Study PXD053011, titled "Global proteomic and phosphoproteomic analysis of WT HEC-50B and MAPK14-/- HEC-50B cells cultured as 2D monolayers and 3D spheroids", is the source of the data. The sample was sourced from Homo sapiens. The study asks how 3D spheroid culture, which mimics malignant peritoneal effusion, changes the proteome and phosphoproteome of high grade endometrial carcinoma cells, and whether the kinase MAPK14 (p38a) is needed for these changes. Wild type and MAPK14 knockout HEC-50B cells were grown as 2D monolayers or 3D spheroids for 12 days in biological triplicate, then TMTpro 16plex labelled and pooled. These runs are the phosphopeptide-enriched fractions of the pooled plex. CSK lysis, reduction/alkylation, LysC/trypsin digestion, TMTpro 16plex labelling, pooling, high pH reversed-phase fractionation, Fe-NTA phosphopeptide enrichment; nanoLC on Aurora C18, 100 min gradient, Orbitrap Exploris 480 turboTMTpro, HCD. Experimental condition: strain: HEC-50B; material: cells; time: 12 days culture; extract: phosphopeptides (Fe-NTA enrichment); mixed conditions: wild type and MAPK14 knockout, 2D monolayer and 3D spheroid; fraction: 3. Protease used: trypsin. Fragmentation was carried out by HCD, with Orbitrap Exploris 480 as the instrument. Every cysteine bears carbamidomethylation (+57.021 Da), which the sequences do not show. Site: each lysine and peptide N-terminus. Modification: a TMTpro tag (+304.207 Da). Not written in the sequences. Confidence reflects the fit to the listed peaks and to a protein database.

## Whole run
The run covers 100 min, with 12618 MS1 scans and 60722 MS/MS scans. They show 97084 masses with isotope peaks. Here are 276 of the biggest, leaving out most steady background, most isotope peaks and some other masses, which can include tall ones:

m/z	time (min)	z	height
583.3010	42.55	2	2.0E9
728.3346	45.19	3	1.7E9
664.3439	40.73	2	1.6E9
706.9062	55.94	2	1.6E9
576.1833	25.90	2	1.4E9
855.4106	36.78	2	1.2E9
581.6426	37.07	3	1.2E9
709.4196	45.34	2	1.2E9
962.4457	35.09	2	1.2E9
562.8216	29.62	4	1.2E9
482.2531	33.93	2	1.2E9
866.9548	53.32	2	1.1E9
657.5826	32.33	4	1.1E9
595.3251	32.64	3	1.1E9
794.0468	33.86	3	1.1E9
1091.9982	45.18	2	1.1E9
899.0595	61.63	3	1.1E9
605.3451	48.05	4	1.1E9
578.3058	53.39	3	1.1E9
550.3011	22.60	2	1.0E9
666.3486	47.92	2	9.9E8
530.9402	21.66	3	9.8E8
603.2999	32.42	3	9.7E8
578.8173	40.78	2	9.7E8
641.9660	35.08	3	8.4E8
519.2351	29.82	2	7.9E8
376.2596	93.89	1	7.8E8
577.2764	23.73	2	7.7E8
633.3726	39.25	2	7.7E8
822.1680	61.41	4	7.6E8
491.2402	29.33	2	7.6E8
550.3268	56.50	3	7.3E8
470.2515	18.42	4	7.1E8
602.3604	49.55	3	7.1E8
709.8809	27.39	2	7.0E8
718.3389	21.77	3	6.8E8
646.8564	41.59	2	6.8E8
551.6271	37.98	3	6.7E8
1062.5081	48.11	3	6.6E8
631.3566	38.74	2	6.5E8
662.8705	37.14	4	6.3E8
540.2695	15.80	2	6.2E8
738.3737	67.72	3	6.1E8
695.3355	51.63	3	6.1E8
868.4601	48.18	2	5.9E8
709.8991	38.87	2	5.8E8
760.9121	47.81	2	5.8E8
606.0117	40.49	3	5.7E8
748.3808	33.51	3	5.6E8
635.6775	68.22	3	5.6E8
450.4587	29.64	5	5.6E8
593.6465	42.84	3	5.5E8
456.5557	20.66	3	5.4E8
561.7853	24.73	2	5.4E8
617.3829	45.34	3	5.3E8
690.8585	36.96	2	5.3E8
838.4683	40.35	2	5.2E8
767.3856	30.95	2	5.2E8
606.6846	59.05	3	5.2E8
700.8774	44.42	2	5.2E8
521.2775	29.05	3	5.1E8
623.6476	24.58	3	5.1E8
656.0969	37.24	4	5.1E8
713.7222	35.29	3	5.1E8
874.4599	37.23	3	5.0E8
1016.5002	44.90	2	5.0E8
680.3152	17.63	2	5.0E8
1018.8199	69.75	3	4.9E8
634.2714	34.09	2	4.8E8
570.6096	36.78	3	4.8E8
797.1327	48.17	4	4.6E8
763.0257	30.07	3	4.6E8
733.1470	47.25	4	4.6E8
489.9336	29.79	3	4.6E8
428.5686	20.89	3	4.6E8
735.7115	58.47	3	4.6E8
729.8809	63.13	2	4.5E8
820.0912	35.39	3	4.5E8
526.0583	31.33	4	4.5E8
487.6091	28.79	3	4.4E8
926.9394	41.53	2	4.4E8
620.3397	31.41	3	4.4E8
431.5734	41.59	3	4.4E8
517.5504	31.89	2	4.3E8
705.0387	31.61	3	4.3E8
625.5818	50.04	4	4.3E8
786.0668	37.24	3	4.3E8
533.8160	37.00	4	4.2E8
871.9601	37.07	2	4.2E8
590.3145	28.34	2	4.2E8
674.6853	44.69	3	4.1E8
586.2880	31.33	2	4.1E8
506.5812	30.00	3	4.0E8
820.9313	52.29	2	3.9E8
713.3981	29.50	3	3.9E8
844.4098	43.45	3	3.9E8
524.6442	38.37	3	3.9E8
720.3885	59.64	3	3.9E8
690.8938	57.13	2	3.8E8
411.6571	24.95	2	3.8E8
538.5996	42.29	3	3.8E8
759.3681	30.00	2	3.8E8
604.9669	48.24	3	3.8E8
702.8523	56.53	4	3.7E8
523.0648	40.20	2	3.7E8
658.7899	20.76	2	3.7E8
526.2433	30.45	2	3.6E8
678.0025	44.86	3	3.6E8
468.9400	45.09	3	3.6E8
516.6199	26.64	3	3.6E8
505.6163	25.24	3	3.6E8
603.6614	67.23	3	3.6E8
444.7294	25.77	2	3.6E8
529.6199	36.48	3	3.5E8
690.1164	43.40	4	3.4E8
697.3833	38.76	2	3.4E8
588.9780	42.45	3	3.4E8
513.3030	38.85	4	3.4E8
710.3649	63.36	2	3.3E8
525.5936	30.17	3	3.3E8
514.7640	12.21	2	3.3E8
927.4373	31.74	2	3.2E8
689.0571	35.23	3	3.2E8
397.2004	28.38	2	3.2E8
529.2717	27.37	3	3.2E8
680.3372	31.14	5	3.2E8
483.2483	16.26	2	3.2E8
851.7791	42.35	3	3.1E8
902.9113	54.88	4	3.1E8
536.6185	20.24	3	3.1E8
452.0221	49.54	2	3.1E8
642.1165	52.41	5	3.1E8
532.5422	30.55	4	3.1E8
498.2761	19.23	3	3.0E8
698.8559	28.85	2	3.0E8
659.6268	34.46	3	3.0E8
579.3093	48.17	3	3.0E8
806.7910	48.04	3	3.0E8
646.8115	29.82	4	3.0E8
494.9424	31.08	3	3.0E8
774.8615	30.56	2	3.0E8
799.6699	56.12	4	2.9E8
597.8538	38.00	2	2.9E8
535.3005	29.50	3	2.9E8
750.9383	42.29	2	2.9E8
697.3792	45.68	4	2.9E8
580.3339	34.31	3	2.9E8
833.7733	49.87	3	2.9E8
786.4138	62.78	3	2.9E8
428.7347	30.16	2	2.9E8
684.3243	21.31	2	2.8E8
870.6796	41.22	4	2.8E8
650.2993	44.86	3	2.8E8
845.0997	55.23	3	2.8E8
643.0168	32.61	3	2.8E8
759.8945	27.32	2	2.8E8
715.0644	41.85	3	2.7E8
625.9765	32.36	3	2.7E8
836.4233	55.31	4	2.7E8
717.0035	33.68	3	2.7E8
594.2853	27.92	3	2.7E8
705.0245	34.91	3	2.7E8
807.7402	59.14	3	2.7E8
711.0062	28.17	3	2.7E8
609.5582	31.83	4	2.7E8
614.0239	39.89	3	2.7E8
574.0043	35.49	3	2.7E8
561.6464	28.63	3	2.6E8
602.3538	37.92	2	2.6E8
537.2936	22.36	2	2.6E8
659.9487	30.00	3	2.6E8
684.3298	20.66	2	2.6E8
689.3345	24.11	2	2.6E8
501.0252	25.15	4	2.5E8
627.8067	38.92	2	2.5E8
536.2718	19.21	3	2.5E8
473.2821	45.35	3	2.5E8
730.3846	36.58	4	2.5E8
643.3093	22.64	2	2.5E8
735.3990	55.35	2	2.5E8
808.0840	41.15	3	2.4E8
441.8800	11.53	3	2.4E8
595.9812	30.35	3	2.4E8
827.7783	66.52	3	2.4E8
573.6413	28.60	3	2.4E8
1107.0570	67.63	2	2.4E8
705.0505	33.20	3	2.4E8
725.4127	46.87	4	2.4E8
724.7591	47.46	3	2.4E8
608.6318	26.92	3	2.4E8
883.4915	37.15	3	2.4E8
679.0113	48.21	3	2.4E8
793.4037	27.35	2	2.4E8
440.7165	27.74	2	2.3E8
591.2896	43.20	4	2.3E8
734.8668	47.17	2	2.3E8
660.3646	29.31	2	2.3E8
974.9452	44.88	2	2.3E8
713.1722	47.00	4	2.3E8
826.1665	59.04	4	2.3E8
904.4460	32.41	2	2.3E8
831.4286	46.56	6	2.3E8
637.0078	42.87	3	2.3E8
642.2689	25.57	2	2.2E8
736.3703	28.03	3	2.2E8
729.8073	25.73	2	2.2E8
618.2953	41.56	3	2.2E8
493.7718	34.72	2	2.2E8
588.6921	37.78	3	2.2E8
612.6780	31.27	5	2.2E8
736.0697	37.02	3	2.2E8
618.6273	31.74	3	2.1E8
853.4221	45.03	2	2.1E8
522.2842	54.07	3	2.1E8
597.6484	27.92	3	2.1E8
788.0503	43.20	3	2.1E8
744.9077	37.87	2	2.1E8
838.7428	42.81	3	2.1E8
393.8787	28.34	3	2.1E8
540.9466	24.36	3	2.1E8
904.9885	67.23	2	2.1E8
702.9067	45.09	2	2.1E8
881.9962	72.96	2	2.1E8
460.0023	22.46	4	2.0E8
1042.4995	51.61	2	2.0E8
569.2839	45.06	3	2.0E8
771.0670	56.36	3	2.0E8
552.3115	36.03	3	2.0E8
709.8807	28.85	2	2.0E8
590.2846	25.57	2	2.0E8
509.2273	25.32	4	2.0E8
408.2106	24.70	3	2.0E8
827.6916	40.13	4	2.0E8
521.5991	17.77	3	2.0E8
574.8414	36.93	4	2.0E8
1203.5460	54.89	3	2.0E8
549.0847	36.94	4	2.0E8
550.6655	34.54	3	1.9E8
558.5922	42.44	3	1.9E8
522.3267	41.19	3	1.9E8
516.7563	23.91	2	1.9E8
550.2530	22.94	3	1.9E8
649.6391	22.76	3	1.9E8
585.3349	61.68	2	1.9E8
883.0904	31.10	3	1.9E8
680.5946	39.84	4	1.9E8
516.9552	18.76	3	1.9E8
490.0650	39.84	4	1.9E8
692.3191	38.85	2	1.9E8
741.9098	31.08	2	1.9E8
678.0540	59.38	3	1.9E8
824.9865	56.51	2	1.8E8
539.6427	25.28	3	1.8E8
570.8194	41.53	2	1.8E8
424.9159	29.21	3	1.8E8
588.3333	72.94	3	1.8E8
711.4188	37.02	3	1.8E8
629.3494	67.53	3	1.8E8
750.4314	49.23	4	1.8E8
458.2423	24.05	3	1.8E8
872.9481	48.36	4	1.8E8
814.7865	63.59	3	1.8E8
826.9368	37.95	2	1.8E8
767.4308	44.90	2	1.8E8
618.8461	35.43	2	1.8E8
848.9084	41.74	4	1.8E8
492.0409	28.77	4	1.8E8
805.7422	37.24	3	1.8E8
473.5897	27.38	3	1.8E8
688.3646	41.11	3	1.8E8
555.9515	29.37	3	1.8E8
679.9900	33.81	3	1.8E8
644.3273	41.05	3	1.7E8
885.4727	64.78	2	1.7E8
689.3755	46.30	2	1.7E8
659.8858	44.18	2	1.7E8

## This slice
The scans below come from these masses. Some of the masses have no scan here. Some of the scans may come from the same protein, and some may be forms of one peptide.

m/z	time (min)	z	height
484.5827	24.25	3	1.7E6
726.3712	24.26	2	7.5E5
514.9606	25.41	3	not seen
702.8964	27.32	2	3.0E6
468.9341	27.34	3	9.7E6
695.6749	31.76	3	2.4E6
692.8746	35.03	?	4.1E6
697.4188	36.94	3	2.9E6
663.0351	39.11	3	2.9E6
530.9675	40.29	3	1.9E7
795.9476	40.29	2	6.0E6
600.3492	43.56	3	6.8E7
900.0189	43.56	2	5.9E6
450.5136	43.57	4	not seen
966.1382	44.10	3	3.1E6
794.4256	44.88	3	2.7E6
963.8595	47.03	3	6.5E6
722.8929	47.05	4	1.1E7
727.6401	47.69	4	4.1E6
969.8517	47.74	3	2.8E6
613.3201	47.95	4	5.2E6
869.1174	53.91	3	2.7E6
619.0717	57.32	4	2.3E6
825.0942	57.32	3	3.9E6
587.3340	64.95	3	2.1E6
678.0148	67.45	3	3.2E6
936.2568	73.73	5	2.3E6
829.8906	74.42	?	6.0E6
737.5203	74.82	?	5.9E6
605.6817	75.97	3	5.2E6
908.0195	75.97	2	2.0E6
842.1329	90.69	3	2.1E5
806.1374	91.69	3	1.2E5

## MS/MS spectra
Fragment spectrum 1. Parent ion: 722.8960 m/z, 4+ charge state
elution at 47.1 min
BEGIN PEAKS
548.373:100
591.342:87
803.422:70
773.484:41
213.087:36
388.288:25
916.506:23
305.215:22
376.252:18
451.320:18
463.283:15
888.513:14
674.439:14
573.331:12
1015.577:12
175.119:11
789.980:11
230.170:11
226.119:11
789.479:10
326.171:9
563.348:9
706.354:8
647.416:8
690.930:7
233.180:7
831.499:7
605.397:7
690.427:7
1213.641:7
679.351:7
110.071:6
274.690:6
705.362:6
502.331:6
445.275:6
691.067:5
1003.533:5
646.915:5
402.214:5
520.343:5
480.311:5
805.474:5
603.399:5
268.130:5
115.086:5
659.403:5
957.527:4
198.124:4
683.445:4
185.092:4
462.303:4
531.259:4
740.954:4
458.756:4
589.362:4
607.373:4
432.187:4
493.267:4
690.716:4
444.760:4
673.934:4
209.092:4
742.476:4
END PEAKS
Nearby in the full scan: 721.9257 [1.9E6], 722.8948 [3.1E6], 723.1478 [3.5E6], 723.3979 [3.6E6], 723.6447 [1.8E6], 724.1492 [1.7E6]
Assigned peaks: 451.320 = y1 +K, 548.373 = y2 +P, 274.690 = y2^2+, 773.484 = y4 +PQ, 603.399 = y5^2+ +K, 646.915 = y6^2+ +S, 690.427 = y7^2+ +S, 740.954 = y8^2+ +T, 789.479 = y9^2+ +P, 1213.641 = y16^2+, 376.252 = b1 +A, 463.283 = b2 +S, 591.342 = b3 +Q, 803.422 = b5 +PD, 916.506 = b6 +L, 1015.577 = b7 +V, 659.403 = y3-NH3, 888.513 = y11-H3PO4^2+, 445.275 = b2-H2O, 573.331 = b3-H2O, 563.348 = a3, 185.092 = int(PD-CO), 198.124 = int(QP-CO), 213.087 = int(PD), 226.119 = int(QP), 326.171 = int(PDL), 502.331 = int(SK-H2O), 520.343 = int(SK), 589.362 = int(SSK-H2O), 607.373 = int(SSK), 805.474 = int(PTSSK), 305.215 = tag ion, 647.416 = y6^2+ isotope, 690.930 = y7^2+ isotope, 789.980 = y9^2+ isotope
Proposed sequence: ASQPDLVDT(+79.97)PTSSKPQPK (confident, 99%)

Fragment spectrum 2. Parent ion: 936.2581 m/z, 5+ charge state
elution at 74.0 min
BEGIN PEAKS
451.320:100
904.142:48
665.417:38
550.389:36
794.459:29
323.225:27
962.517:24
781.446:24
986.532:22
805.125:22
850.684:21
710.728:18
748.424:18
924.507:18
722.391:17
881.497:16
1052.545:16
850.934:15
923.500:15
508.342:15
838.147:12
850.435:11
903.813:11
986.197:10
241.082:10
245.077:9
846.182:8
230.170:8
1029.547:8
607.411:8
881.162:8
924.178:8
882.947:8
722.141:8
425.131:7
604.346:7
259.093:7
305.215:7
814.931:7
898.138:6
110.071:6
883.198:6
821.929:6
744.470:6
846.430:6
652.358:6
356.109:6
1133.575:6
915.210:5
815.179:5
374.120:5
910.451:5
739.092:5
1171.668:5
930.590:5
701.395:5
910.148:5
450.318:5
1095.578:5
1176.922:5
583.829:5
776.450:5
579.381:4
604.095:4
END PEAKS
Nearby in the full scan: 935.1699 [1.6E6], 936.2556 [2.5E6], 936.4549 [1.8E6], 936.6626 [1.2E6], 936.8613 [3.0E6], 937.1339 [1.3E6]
Assigned peaks: no ion series assigned
Proposed sequence: no peptide assigned

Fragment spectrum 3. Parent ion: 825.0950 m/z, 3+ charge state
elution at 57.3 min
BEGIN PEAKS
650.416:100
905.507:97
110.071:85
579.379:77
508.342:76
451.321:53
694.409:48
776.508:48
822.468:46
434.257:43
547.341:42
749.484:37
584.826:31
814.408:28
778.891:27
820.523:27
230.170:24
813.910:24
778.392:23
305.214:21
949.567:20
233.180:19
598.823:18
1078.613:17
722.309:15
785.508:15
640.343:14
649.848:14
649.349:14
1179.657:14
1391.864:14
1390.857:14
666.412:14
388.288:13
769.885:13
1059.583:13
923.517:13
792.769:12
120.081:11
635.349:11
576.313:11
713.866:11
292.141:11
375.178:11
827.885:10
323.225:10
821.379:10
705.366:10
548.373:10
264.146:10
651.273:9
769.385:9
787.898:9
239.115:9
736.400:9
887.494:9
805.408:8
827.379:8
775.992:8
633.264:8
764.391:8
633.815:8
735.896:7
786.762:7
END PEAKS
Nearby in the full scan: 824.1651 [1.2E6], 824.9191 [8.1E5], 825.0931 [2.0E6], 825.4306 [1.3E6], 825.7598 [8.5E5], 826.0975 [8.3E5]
Assigned peaks: 451.321 = y1 +K, 508.342 = y2 +G, 579.379 = y3 +A, 650.416 = y4 +A, 749.484 = y5 +V, 820.523 = y6 +A, 949.567 = y7 +E, 1078.613 = y8 +E, 1179.657 = y9 +T, 735.896 = y12^2+ +PGH, 434.257 = b1 +E, 547.341 = b2 +L, 694.409 = b3 +F, 822.468 = b4 +Q, 827.379 = b11^2+, 905.507 = b5-H3PO4, 1059.583 = b7-H3PO4, 598.823 = b8-H3PO4^2+, 649.349 = b9-H3PO4^2+, 713.866 = b10-H3PO4^2+, 778.392 = b11-H3PO4^2+, 813.910 = b12-H3PO4^2+, 666.412 = a3, 239.115 = int(HT), 292.141 = int(PGH), 651.273 = int(PGHTEE), 110.071 = imm H, 120.081 = imm F, 305.214 = tag ion, 649.848 = b9-H3PO4^2+ isotope, 736.400 = y12^2+ isotope, 778.891 = b11-H3PO4^2+ isotope, 814.408 = b12-H3PO4^2+ isotope, 827.885 = b11^2+ isotope
Proposed sequence: ELFQT(+79.97)PGHTEEAVAAGK (confident, 98%)

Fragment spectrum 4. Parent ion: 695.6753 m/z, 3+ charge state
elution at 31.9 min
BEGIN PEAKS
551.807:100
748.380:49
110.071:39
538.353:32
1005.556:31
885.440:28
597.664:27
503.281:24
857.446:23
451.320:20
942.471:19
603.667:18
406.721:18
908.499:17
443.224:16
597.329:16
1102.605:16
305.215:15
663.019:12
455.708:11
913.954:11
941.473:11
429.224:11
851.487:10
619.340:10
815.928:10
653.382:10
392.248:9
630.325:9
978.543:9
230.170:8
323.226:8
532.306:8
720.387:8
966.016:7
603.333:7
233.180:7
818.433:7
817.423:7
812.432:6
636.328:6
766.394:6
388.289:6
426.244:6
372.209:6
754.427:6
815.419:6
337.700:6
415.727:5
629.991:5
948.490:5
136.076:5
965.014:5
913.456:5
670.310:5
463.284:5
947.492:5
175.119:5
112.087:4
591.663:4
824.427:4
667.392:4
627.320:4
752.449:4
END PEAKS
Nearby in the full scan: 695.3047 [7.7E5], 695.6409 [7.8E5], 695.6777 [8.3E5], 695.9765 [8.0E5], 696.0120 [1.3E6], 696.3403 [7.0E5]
Assigned peaks: 451.320 = y1 +K, 538.353 = y2 +S, 667.392 = y3 +E, 754.427 = y4 +S, 851.487 = y5 +P, 426.244 = y5^2+, 908.499 = y6 +G, 1005.556 = y7 +P, 503.281 = y7^2+, 1102.605 = y8 +P, 551.807 = y8^2+, 392.248 = b1 +S, 463.284 = b2 +A, 532.306 = b3-H3PO4, 619.340 = b4-H3PO4, 748.380 = b5-H3PO4, 885.440 = b6-H3PO4, 443.224 = b6-H3PO4^2+, 663.019 = precursor-H3PO4^3+, 110.071 = imm H, 305.215 = tag ion
Proposed sequence: SAS(+79.97)SEHPPGPSESK (possible, 60%) / SASS(+79.97)EHPPGPSESK (possible, 40%)

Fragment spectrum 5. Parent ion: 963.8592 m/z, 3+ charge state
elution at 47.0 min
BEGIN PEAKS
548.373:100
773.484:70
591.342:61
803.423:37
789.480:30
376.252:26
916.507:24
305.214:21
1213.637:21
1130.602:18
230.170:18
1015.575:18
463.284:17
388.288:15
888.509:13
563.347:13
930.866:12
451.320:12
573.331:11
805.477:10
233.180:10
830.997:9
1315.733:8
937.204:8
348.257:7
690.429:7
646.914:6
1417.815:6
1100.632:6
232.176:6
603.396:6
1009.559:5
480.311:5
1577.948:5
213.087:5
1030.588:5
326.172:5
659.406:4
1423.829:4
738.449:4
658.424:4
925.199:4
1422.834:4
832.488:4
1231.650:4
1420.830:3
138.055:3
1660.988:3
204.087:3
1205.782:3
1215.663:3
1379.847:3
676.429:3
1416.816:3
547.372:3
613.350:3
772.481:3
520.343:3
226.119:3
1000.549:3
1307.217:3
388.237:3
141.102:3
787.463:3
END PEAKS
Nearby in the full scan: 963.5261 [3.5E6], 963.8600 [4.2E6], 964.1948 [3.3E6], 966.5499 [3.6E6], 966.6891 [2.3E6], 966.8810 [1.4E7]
Assigned peaks: 451.320 = y1 +K, 548.373 = y2 +P, 676.429 = y3 +Q, 773.484 = y4 +P, 1205.782 = y5 +K, 603.396 = y5^2+, 646.914 = y6^2+ +S, 1379.847 = y7 +S, 690.429 = y7^2+, 1577.948 = y9 +PT, 789.480 = y9^2+, 1213.637 = y16^2+, 376.252 = b1 +A, 463.284 = b2 +S, 591.342 = b3 +Q, 803.423 = b5 +PD, 916.507 = b6 +L, 1015.575 = b7 +V, 1130.602 = b8 +D, 658.424 = y3-H2O, 659.406 = y3-NH3, 1660.988 = y10-H3PO4, 830.997 = y10-H3PO4^2+, 888.509 = y11-H3PO4^2+, 1100.632 = y15-H3PO4^2+, 573.331 = b3-H2O, 1009.559 = b14-H3PO4^2+, 348.257 = a1, 563.347 = a3, 930.866 = precursor-H3PO4^3+, 213.087 = int(PD), 226.119 = int(QP), 326.172 = int(PDL), 520.343 = int(SK), 805.477 = int(PTSSK), 305.214 = tag ion
Proposed sequence: ASQPDLVDT(+79.97)PTSSKPQPK as its M+1 isotope (confident, 99%)

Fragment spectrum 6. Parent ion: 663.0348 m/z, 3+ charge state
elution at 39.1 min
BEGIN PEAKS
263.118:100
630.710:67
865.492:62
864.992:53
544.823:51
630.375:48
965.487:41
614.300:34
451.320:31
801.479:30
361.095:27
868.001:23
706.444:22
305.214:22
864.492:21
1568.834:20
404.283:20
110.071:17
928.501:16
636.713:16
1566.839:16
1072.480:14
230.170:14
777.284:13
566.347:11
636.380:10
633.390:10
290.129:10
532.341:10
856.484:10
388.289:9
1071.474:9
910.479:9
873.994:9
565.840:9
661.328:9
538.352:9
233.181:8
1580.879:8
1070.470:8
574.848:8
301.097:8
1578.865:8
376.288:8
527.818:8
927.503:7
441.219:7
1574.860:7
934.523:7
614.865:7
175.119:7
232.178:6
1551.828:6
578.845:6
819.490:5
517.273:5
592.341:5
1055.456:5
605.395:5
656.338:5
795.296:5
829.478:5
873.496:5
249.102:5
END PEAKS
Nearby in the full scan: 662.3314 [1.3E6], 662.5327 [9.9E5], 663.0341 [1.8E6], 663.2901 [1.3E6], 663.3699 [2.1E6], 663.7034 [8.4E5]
Assigned peaks: 451.320 = y1 +K, 538.352 = y2 +S, 706.444 = y4 +PA, 544.823 = y7^2+ +PRE, 404.283 = b1 +V, 532.341 = b2 +Q, 633.390 = b3 +T, 801.479 = b5-H3PO4, 527.818 = b7-H3PO4^2+, 592.341 = b8-H3PO4^2+, 376.288 = a1, 605.395 = a3, 630.375 = precursor-H3PO4^3+, 305.214 = tag ion, 630.710 = precursor-H3PO4^3+ isotope
Proposed sequence: VQTVS(+79.97)PREPASK (confident, 99%)

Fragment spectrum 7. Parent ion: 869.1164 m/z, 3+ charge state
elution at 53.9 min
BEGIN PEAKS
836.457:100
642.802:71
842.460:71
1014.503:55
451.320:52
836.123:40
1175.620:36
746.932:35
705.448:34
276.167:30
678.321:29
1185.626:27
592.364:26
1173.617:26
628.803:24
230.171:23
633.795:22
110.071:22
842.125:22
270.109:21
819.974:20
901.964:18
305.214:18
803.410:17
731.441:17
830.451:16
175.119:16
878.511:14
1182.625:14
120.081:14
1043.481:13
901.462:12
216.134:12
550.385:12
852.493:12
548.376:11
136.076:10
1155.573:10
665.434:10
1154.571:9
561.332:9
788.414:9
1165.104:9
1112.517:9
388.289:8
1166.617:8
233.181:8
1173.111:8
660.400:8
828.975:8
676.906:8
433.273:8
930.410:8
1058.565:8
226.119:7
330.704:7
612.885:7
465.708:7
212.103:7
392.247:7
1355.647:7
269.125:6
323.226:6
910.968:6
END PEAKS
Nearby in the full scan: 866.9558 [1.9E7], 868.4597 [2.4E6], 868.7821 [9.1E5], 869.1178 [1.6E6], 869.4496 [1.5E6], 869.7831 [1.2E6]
Assigned peaks: 175.119 = y1 +R, 276.167 = y2 +T, 803.410 = y7, 1014.503 = y9 +PN, 392.247 = b1 +S, 592.364 = b3 +SL, 705.448 = b4 +I, 676.906 = b10^2+, 901.462 = b14^2+, 1154.571 = y11-H3PO4, 746.932 = b12-H3PO4^2+, 1166.617 = b20-H3PO4^2+, 836.123 = precursor-H3PO4^3+, 110.071 = imm H, 305.214 = tag ion, 836.457 = precursor-H3PO4^3+ isotope, 901.964 = b14^2+ isotope, 1155.573 = y11-H3PO4 isotope
Proposed sequence: SSLIPISGHRAS(+79.97)PNPVAMETR as its M+1 isotope (probable, 90%)

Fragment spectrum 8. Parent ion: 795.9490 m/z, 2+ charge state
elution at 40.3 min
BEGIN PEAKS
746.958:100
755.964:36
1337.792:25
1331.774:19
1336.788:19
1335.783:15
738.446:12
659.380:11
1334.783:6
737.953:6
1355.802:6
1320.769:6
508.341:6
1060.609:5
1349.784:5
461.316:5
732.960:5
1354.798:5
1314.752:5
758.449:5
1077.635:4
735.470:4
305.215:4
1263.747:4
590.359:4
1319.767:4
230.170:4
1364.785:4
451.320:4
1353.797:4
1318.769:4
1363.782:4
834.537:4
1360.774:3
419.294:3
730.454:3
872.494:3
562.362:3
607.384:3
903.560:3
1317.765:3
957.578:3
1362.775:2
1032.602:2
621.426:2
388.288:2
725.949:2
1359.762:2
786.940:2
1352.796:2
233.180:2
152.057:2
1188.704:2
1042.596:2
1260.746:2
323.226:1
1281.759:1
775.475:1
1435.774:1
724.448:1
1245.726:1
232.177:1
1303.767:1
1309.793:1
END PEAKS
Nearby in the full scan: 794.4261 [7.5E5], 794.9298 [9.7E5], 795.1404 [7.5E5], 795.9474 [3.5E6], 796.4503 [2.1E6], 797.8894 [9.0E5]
Assigned peaks: 451.320 = y1 +K, 508.341 = y2 +G, 621.426 = y3 +L, 735.470 = y4 +N, 834.537 = y5 +V, 461.316 = b1 +R, 590.359 = b2 +E, 903.560 = y6-H3PO4, 1032.602 = y7-H3PO4, 659.380 = b3-H3PO4, 758.449 = b4-H3PO4, 872.494 = b5-H3PO4, 1042.596 = b7-H3PO4, 562.362 = a2, 746.958 = precursor-H3PO4^2+, 786.940 = precursor-H2O^2+, 305.215 = tag ion
Proposed sequence: RES(+79.97)VNLGK (confident, 99%)

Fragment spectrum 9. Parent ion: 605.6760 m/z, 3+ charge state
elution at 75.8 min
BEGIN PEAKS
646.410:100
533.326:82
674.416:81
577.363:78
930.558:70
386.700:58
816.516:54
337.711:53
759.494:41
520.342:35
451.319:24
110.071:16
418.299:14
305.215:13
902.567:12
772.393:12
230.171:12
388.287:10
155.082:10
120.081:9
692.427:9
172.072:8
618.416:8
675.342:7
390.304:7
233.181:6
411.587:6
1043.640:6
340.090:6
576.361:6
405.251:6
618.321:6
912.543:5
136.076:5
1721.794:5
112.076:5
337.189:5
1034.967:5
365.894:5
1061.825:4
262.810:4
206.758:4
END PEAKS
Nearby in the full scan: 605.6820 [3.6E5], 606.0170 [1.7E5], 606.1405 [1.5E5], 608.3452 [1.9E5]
Assigned peaks: 451.319 = y1 +K, 618.321 = y2 +S(+79.97), 675.342 = y3 +G, 772.393 = y4 +P, 386.700 = y4^2+, 418.299 = b1 +L, 533.326 = b2 +D, 646.410 = b3 +L, 759.494 = b4 +L, 816.516 = b5 +G, 930.558 = b6 +N, 1043.640 = b7 +L, 520.342 = y2-H3PO4, 577.363 = y3-H3PO4, 674.416 = y4-H3PO4, 337.711 = y4-H3PO4^2+, 912.543 = b6-H2O, 390.304 = a1, 618.416 = a3, 902.567 = a6, 155.082 = int(PG), 172.072 = int(GN), 305.215 = tag ion
Proposed sequence: LDLLGNLPGS(+79.97)K (probable, 90%)

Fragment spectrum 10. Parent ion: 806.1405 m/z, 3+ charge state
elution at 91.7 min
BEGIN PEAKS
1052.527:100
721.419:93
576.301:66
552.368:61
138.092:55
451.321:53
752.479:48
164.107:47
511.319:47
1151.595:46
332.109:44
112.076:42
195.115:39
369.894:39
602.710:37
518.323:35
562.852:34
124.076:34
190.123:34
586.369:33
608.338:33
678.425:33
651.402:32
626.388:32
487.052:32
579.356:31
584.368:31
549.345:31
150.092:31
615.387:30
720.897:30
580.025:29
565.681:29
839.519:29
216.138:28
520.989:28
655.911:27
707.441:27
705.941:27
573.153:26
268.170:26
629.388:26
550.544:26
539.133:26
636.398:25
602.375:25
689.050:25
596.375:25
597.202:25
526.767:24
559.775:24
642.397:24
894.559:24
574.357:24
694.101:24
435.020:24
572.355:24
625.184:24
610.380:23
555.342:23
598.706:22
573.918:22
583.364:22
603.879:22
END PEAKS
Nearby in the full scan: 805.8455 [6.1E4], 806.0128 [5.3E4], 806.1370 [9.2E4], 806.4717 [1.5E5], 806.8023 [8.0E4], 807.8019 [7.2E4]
Assigned peaks: 451.321 = y1 +K, 552.368 = y2 +T, 752.479 = y4 +SL, 839.519 = y5 +S, 608.338 = b3 +MAT, 721.419 = b4 +I, 1052.527 = b7 +SED, 1151.595 = b8 +V, 268.170 = y2-NH3^2+, 511.319 = y7-H2O^2+, 332.109 = int(SED)
Proposed sequence: MATISEDVIIVTSSLTK (probable, 90%)

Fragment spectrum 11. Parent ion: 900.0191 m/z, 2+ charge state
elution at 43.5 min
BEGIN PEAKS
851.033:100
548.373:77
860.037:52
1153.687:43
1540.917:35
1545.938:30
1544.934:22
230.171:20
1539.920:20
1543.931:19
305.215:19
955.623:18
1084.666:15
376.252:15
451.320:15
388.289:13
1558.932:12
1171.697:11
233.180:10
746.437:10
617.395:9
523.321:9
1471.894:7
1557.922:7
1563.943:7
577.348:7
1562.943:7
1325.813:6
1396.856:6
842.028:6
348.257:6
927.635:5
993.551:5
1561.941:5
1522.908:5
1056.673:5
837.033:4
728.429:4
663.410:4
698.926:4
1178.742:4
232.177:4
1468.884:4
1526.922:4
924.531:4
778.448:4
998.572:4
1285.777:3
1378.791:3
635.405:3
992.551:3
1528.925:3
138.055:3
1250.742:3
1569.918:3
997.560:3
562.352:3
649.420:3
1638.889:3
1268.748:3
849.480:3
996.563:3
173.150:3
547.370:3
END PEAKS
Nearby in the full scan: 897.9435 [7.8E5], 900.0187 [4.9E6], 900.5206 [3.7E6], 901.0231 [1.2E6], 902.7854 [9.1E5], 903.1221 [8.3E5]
Assigned peaks: 451.320 = y1 +K, 548.373 = y2 +P, 376.252 = b1 +A, 523.321 = b2 +F, 955.623 = b3 +K, 1084.666 = b4 +E, 617.395 = y3-H3PO4, 746.437 = y4-H3PO4, 1178.742 = y5-H3PO4, 1325.813 = y6-H3PO4, 663.410 = y6-H3PO4^2+, 1153.687 = b5-H3PO4, 577.348 = b5-H3PO4^2+, 1250.742 = b6-H3PO4, 348.257 = a1, 927.635 = a3, 1056.673 = a4, 851.033 = precursor-H3PO4^2+, 562.352 = int(KE), 305.215 = tag ion
Proposed sequence: AFKES(+79.97)PK (confident, 99%)

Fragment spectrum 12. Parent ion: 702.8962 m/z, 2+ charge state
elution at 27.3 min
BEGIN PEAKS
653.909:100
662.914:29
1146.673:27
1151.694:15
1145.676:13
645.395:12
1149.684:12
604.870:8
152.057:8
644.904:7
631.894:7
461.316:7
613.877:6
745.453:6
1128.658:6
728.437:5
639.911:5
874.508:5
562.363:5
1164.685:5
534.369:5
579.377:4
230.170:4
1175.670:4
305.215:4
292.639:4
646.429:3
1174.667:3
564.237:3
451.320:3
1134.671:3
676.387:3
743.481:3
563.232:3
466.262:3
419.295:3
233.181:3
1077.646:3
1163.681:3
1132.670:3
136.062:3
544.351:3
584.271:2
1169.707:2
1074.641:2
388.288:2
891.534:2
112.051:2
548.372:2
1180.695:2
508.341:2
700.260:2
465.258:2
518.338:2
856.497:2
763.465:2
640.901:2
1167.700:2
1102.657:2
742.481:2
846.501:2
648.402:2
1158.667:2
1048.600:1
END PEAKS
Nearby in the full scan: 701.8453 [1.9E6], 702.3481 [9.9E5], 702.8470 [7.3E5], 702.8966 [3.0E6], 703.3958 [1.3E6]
Assigned peaks: 451.320 = y1 +K, 508.341 = y2 +G, 579.377 = y3 +A, 461.316 = b1 +R, 562.363 = b2 +T, 648.402 = y4-H3PO4, 745.453 = y5-H3PO4, 846.501 = y6-H3PO4, 544.351 = b2-H2O, 728.437 = b4-H3PO4, 856.497 = b6-H3PO4, 534.369 = a2, 653.909 = precursor-H3PO4^2+, 305.215 = tag ion
Proposed sequence: RTPS(+79.97)AGK (probable, 90%) / RT(+79.97)PSAGK (unlikely, 5%)

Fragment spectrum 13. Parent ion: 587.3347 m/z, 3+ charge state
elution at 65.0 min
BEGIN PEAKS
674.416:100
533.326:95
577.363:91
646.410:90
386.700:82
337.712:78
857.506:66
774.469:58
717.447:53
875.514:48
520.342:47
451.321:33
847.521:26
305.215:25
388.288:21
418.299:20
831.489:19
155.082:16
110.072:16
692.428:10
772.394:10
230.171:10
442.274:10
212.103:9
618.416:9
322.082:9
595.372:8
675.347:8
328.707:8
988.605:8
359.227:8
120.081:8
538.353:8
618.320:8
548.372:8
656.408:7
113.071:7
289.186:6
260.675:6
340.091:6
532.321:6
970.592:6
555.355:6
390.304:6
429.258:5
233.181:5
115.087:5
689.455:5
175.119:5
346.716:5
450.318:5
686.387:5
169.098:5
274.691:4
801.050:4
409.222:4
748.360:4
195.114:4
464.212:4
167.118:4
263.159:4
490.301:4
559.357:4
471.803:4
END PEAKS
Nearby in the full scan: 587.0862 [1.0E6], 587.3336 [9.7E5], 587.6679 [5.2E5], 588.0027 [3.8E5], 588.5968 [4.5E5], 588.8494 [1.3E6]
Assigned peaks: 451.321 = y1 +K, 618.320 = y2 +S(+79.97), 675.347 = y3 +G, 772.394 = y4 +P, 386.700 = y4^2+, 418.299 = b1 +L, 533.326 = b2 +D, 646.410 = b3 +L, 717.447 = b4 +A, 774.469 = b5 +G, 875.514 = b6 +T, 988.605 = b7 +L, 520.342 = y2-H3PO4, 260.675 = y2-H3PO4^2+, 577.363 = y3-H3PO4, 289.186 = y3-H3PO4^2+, 674.416 = y4-H3PO4, 337.712 = y4-H3PO4^2+, 857.506 = b6-H2O, 970.592 = b7-H2O, 390.304 = a1, 618.416 = a3, 689.455 = a4, 847.521 = a6, 155.082 = int(PG), 322.082 = int(PGS(+79.97)), 305.215 = tag ion
Proposed sequence: LDLAGTLPGS(+79.97)K (confident, 99%)

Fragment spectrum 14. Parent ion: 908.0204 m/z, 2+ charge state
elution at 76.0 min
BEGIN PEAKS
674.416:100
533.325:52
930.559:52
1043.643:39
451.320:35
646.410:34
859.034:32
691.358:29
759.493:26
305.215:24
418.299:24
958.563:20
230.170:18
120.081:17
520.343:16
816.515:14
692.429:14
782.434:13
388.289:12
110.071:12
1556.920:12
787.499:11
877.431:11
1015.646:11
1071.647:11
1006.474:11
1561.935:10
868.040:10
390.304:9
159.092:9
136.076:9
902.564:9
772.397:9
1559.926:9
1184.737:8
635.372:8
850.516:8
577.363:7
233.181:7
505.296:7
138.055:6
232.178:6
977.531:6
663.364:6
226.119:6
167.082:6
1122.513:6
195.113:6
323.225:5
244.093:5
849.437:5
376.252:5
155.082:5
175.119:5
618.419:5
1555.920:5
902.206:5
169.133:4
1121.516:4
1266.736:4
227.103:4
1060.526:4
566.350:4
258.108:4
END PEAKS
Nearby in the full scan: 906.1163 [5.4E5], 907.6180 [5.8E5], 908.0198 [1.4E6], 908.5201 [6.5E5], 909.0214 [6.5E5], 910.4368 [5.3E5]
Same neutral mass as scan 9, at another charge and at about the same time. The peaks in common include scan 9's b2, b3, b4, b5, b6, b7, y1 and y4.
Assigned peaks: 451.320 = y1 +K, 772.397 = y4 +PGS(+79.97), 418.299 = b1 +L, 533.325 = b2 +D, 646.410 = b3 +L, 759.493 = b4 +L, 816.515 = b5 +G, 930.559 = b6 +N, 1043.643 = b7 +L, 520.343 = y2-H3PO4, 577.363 = y3-H3PO4, 674.416 = y4-H3PO4, 787.499 = y5-H3PO4, 958.563 = y7-H3PO4, 1071.647 = y8-H3PO4, 1184.737 = y9-H3PO4, 1266.736 = b10-H3PO4, 390.304 = a1, 618.419 = a3, 902.564 = a6, 1015.646 = a7, 859.034 = precursor-H3PO4^2+, 155.082 = int(PG), 305.215 = tag ion
Proposed sequence: LDLLGNLPGS(+79.97)K (confident, 99%)

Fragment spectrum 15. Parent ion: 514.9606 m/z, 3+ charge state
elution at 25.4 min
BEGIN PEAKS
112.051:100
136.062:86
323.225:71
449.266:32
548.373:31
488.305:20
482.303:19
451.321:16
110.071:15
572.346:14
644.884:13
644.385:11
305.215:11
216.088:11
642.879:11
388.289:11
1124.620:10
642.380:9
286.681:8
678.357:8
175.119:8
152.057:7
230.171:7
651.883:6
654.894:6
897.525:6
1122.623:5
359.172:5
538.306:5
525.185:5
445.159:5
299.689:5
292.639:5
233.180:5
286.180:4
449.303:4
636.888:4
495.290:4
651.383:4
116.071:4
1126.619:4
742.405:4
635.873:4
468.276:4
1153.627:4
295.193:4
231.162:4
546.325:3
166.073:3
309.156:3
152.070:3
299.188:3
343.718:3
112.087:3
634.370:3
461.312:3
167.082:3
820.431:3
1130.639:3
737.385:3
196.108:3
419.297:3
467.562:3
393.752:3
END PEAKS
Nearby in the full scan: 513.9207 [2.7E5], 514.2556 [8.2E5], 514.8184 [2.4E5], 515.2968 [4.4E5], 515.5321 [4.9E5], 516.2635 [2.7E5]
Assigned peaks: 451.321 = y1 +K, 548.373 = y2 +P, 461.312 = b1 +R, 231.162 = b1^2+, 295.193 = b2^2+ +Q, 343.718 = b3^2+ +P, 572.346 = b2-NH3, 286.681 = b2-NH3^2+, 897.525 = b5-H3PO4, 449.266 = b5-H3PO4^2+, 482.303 = precursor-H3PO4^3+, 112.087 = imm R-NH3, 305.215 = tag ion
Proposed sequence: RQPQT(+79.97)PK (probable, 95%)

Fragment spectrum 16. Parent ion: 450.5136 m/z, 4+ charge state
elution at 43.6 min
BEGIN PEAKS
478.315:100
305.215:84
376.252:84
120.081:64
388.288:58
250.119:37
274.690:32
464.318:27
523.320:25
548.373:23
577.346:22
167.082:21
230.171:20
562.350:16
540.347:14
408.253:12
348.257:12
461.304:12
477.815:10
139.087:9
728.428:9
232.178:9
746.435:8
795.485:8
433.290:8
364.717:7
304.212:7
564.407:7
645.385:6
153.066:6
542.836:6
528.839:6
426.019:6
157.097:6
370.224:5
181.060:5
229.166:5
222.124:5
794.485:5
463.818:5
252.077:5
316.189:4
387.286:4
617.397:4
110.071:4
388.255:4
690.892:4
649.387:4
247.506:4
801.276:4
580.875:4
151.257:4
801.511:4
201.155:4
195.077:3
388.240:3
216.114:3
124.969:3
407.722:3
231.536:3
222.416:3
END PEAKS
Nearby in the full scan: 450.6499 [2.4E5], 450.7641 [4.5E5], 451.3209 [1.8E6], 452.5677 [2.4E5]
Same neutral mass as scan 11, at another charge and at about the same time. Recurring here: scan 11's b1, b2 and y2.
Assigned peaks: 548.373 = y2 +PK, 274.690 = y2^2+, 376.252 = b1 +A, 523.320 = b2 +F, 478.315 = b3^2+ +K, 542.836 = b4^2+ +E, 617.397 = y3-H3PO4, 746.435 = y4-H3PO4, 577.346 = b5-H3PO4^2+, 348.257 = a1, 426.019 = precursor-H3PO4^4+, 562.350 = int(KE), 120.081 = imm F, 305.215 = tag ion
Proposed sequence: AFKES(+79.97)PK (probable, 95%)

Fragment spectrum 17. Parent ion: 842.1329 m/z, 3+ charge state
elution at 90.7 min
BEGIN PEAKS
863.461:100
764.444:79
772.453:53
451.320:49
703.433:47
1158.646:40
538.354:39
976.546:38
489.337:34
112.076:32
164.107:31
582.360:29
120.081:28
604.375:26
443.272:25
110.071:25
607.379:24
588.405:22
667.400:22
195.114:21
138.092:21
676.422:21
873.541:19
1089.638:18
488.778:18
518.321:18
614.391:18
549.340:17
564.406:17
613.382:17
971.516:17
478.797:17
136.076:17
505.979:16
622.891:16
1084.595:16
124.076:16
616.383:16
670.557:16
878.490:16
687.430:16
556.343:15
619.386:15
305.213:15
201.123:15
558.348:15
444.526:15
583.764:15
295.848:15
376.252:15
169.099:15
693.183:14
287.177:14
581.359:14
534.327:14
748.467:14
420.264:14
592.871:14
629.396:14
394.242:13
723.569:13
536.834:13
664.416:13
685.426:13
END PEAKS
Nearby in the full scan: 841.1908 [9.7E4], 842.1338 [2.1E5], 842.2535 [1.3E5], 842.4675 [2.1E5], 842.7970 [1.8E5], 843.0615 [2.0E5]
Assigned peaks: 451.320 = y1 +K, 538.354 = y2 +S, 667.400 = y3 +E, 764.444 = y4 +P, 878.490 = y5 +N, 376.252 = b1 +A, 489.337 = b2 +I, 588.405 = b3 +V, 703.433 = b4 +D, 863.461 = b5 +C, 976.546 = b6 +I, 1089.638 = b7 +I, 685.426 = b4-H2O, 1158.646 = b8-H2O, 305.213 = tag ion
Proposed sequence: AIVDCIISIVEENPESK (confident, 99%)

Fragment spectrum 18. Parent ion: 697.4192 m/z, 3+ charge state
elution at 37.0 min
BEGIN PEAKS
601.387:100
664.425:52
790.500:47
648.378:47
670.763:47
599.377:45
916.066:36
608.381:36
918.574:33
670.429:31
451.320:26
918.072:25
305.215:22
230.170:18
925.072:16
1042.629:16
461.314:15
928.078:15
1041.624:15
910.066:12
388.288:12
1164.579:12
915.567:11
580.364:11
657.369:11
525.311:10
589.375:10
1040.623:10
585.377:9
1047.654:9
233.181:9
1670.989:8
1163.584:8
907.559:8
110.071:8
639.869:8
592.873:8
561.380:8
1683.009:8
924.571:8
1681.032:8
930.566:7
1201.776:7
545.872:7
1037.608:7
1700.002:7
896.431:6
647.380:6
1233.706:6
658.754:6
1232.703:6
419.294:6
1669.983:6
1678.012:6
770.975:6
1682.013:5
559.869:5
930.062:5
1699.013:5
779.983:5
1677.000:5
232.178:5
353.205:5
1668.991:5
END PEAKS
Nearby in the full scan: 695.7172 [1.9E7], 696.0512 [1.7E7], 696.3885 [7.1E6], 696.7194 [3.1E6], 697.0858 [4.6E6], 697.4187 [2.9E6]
Assigned peaks: 451.320 = y1 +K, 580.364 = y2 +E, 790.500 = y4 +PL, 461.314 = b1 +R, 589.375 = b2 +Q, 559.869 = b4^2+ +PK, 1201.776 = b5-H3PO4, 601.387 = b5-H3PO4^2+, 770.975 = b8-H3PO4^2+, 561.380 = a2, 664.425 = precursor-H3PO4^3+, 305.215 = tag ion
Proposed sequence: RQPKT(+79.97)PLEK as its M+1 isotope (confident, 99%)

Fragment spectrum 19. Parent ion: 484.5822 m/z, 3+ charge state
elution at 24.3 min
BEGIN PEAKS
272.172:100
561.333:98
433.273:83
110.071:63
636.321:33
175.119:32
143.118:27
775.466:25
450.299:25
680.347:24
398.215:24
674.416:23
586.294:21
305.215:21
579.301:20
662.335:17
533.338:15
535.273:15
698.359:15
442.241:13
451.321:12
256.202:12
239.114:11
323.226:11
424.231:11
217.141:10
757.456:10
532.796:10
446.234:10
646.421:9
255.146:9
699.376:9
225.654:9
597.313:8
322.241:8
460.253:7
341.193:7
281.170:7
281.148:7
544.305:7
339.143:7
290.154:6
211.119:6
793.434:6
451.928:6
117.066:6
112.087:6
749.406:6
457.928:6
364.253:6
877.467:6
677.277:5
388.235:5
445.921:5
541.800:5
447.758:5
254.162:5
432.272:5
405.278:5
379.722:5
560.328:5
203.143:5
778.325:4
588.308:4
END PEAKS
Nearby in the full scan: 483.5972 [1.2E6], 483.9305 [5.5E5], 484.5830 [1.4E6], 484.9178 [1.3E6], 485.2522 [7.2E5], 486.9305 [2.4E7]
Assigned peaks: 175.119 = y1 +R, 272.172 = y2 +P, 677.277 = y5 +HTS(+79.97), 339.143 = y5^2+, 778.325 = y6 +T, 433.273 = b1 +Q, 561.333 = b2 +Q, 674.416 = b3 +I, 775.466 = b4 +T, 254.162 = y2-H2O, 255.146 = y2-NH3, 341.193 = y3-H3PO4, 442.241 = y4-H3PO4, 579.301 = y5-H3PO4, 290.154 = y5-H3PO4^2+, 680.347 = y6-H3PO4, 793.434 = y7-H3PO4, 544.305 = b2-NH3, 757.456 = b4-H2O, 447.758 = b5-H2O^2+, 541.800 = b7-H3PO4^2+, 405.278 = a1, 533.338 = a2, 646.421 = a3, 451.928 = precursor-H3PO4^3+, 211.119 = int(TH-CO), 239.114 = int(TH), 110.071 = imm H, 112.087 = imm R-NH3, 305.215 = tag ion
Proposed sequence: QQITHTS(+79.97)PR (confident, 99%)

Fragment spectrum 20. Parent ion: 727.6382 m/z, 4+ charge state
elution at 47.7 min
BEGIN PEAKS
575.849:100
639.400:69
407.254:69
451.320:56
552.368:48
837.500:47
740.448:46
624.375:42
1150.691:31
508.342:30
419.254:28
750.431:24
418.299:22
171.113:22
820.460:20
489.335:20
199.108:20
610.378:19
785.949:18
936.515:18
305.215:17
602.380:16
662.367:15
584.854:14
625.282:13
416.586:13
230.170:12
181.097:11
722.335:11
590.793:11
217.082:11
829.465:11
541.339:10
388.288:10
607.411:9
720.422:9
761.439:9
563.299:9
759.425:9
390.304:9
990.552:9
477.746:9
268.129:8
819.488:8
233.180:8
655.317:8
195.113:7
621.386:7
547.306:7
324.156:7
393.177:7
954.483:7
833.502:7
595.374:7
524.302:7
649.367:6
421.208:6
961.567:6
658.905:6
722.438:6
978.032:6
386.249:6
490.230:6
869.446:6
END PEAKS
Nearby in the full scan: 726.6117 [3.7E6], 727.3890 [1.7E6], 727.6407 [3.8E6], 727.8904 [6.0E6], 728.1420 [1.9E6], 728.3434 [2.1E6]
Assigned peaks: 451.320 = y1 +K, 552.368 = y2 +T, 639.400 = y3 +S, 740.448 = y4 +T, 837.500 = y5 +P, 419.254 = y5^2+, 418.299 = b1 +I, 489.335 = b2 +A, 649.367 = b3 +C, 541.339 = b4^2+ +K, 621.386 = y3-H2O, 722.438 = y4-H2O, 819.488 = y5-H2O, 1150.691 = b5-H3PO4, 575.849 = b5-H3PO4^2+, 624.375 = b6-H3PO4^2+, 785.949 = b9-H3PO4^2+, 829.465 = b10-H3PO4^2+, 869.446 = b10-H2O^2+, 936.515 = b12-H3PO4^2+, 390.304 = a1, 171.113 = int(TP-CO), 181.097 = int(TP-H2O), 195.113 = int(PP), 199.108 = int(TP), 217.082 = int(ES), 324.156 = int(PPE), 421.208 = int(PPPE), 625.282 = int(PPESVD), 305.215 = tag ion
Proposed sequence: IACKS(+79.97)PPPESVDTPTSTK (confident, 99%)

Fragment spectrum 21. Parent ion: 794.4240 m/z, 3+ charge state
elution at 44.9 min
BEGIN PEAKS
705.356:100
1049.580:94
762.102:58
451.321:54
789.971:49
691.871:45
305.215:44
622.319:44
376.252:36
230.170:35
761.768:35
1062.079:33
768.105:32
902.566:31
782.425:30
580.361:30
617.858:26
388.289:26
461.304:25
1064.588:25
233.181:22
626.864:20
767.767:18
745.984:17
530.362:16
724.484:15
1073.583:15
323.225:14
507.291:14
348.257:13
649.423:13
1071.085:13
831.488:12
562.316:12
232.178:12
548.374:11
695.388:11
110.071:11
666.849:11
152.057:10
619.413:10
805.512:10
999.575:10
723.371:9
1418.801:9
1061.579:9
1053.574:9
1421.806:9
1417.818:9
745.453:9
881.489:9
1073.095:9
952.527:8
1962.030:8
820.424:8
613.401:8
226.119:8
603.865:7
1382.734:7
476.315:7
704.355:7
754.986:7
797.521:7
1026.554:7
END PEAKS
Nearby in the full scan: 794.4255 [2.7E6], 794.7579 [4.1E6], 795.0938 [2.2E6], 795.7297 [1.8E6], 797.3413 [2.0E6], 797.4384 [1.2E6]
Assigned peaks: 451.321 = y1 +K, 580.361 = y2 +E, 695.388 = y3 +D, 782.425 = y4 +S, 881.489 = y5 +V, 952.527 = y6 +A, 1049.580 = y7 +P, 789.971 = y9^2+ +PK, 376.252 = b1 +A, 507.291 = b2 +M, 622.319 = b3 +D, 666.849 = b6^2+ +T(+79.97)PK, 831.488 = y10-H3PO4^2+, 705.356 = b4-H3PO4, 617.858 = b6-H3PO4^2+, 348.257 = a1, 761.768 = precursor-H3PO4^3+, 530.362 = int(PK), 797.521 = int(PKPAV), 305.215 = tag ion, 762.102 = precursor-H3PO4^3+ isotope
Proposed sequence: AMDT(+79.97)PKPAVSDEK (confident, 99%)

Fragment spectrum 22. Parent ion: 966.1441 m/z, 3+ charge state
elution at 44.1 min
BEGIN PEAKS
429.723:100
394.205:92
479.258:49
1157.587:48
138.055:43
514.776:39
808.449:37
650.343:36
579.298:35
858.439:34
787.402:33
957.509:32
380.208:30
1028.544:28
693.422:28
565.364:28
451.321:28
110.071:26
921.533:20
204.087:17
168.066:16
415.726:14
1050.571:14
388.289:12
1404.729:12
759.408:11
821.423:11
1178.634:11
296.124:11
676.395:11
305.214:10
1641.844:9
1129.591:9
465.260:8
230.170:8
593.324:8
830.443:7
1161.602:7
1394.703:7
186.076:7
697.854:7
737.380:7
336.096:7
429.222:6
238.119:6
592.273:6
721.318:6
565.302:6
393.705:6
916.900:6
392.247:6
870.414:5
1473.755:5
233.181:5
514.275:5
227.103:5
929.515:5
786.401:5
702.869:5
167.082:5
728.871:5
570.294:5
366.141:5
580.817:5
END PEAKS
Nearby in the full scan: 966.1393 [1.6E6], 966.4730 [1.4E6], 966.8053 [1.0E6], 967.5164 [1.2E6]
Assigned peaks: 451.321 = y1 +K, 565.364 = y2 +N, 693.422 = y3 +Q, 808.449 = y4 +D, 921.533 = y5 +L, 1050.571 = y6 +E, 1178.634 = y7 +Q, 1404.729 = y9 +PE, 702.869 = y9^2+, 870.414 = y12^2+ +PAS(+79.97), 392.247 = b1 +S, 593.324 = b4 +GGS, 650.343 = b5 +G, 787.402 = b6 +H, 394.205 = b6^2+, 858.439 = b7 +A, 429.723 = b7^2+, 957.509 = b8 +V, 479.258 = b8^2+, 1028.544 = b9 +A, 514.776 = b9^2+, 1157.587 = b10 +E, 579.298 = b10^2+, 676.395 = y3-NH3, 1161.602 = y7-NH3, 580.817 = y7-H2O^2+, 1473.755 = y10-H3PO4, 737.380 = y10-H3PO4^2+, 1641.844 = y12-H3PO4, 821.423 = y12-H3PO4^2+, 570.294 = b10-H2O^2+, 1394.703 = b13-H3PO4, 697.854 = b13-H3PO4^2+, 759.408 = a6, 830.443 = a7, 929.515 = a8, 1129.591 = a10, 227.103 = int(EP), 336.096 = int(PAS(+79.97)), 110.071 = imm H, 305.214 = tag ion
Proposed sequence: SGGSGHAVAEPAS(+79.97)PEQELDQNK (probable, 90%)

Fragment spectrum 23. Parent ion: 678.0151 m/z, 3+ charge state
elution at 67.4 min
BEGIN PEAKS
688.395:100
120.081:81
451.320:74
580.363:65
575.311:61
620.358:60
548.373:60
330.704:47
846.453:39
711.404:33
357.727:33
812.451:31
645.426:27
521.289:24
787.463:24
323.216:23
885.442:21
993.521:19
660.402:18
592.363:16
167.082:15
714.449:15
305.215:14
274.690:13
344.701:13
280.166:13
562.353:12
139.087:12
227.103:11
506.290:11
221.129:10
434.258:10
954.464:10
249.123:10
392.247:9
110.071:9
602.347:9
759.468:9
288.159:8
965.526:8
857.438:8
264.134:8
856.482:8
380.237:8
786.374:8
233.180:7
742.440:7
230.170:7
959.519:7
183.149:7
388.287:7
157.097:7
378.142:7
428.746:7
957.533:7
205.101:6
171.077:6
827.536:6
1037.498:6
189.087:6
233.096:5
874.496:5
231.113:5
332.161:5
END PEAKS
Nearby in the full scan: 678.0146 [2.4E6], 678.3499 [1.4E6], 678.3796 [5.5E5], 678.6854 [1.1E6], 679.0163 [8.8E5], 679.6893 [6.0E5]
Assigned peaks: 451.320 = y1 +K, 580.363 = y2 +E, 711.404 = y3 +M, 812.451 = y4 +T, 959.519 = y5 +F, 392.247 = b1 +S, 506.290 = b2 +N, 786.374 = b4 +S(+79.97)L, 885.442 = b5 +V, 562.353 = y2-H2O, 575.311 = b3-H3PO4, 688.395 = b4-H3PO4, 787.463 = b5-H3PO4, 874.496 = b6-H3PO4, 954.464 = b6-H2O, 171.077 = int(ST-H2O), 189.087 = int(ST), 205.101 = int(TM-CO), 221.129 = int(TF-CO), 231.113 = int(TF-H2O), 233.096 = int(TM), 249.123 = int(TF), 120.081 = imm F, 305.215 = tag ion
Proposed sequence: SNS(+79.97)LVSTFTMEK (confident, 99%)

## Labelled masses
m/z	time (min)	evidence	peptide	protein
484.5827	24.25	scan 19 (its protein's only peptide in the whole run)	QQITHTS(+79.97)PR	SAP130 (rests on one peptide)
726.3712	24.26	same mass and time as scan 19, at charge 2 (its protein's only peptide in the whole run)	QQITHTS(+79.97)PR	SAP130 (rests on one peptide)
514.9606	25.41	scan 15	RQPQT(+79.97)PK	MKI67
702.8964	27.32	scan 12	RTPS(+79.97)AGK (site uncertain)	MKI67
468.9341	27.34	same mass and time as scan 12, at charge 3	RTPS(+79.97)AGK (site uncertain)	MKI67
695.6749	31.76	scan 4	SAS(+79.97)SEHPPGPSESK (site uncertain)	PLEKHA1
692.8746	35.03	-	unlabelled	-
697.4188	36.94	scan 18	RQPKT(+79.97)PLEK as its M+1 isotope	MKI67
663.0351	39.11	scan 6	VQTVS(+79.97)PREPASK	PLEKHA1
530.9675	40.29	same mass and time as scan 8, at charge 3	RES(+79.97)VNLGK	MKI67
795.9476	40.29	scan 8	RES(+79.97)VNLGK	MKI67
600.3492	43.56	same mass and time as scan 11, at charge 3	AFKES(+79.97)PK	MKI67
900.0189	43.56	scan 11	AFKES(+79.97)PK	MKI67
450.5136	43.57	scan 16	AFKES(+79.97)PK	MKI67
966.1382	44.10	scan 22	SGGSGHAVAEPAS(+79.97)PEQELDQNK	MKI67
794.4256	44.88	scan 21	AMDT(+79.97)PKPAVSDEK	MKI67
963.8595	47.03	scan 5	ASQPDLVDT(+79.97)PTSSKPQPK as its M+1 isotope	MKI67
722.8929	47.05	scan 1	ASQPDLVDT(+79.97)PTSSKPQPK	MKI67
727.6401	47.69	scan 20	IACKS(+79.97)PPPESVDTPTSTK	MKI67
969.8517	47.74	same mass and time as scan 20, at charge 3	IACKS(+79.97)PPPESVDTPTSTK	MKI67
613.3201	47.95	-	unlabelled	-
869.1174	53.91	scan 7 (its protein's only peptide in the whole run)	SSLIPISGHRAS(+79.97)PNPVAMETR as its M+1 isotope	SAP130 (rests on one peptide)
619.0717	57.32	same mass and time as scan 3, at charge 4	ELFQT(+79.97)PGHTEEAVAAGK	MKI67
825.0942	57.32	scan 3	ELFQT(+79.97)PGHTEEAVAAGK	MKI67
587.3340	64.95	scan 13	LDLAGTLPGS(+79.97)K	MKI67
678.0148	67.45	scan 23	SNS(+79.97)LVSTFTMEK	PLEKHA1
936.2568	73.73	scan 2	unlabelled	-
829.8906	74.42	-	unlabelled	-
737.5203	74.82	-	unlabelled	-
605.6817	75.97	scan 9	LDLLGNLPGS(+79.97)K	MKI67
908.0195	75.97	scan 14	LDLLGNLPGS(+79.97)K	MKI67
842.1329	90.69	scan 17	AIVDCIISIVEENPESK	COPG2
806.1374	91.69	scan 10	MATISEDVIIVTSSLTK	COPG2

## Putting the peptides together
- Scans 1, 3, 5, 8, 9, 11, 12, 13, 14, 15, 16, 18, 20, 21 and 22: 12 peptides of Proliferation marker protein Ki-67 (MKI67, P46013). These scans cover residues 296-317, 372-379, 1127-1144, 1198-1208, 1351-1367, 1389-1397, 1530-1536, 1739-1756, 1928-1938, 2386-2398, 2422-2428 and 2524-2530 of its 3256 residues.
- Scans 4, 6 and 23: 3 peptides of Pleckstrin homology domain-containing family A member 1 (PLEKHA1, Q9HB21). These scans cover residues 297-310, 330-341 and 358-369 of its 404 residues.
- Scans 7 and 19: 2 peptides of Histone deacetylase complex subunit SAP130 (SAP130, Q9H0E3). These scans cover residues 436-444 and 454-474 of its 1048 residues.
- Scans 10 and 17: 2 peptides of Coatomer subunit gamma-2 (COPG2, Q9UBF2). These scans cover residues 95-111 and 416-432 of its 871 residues.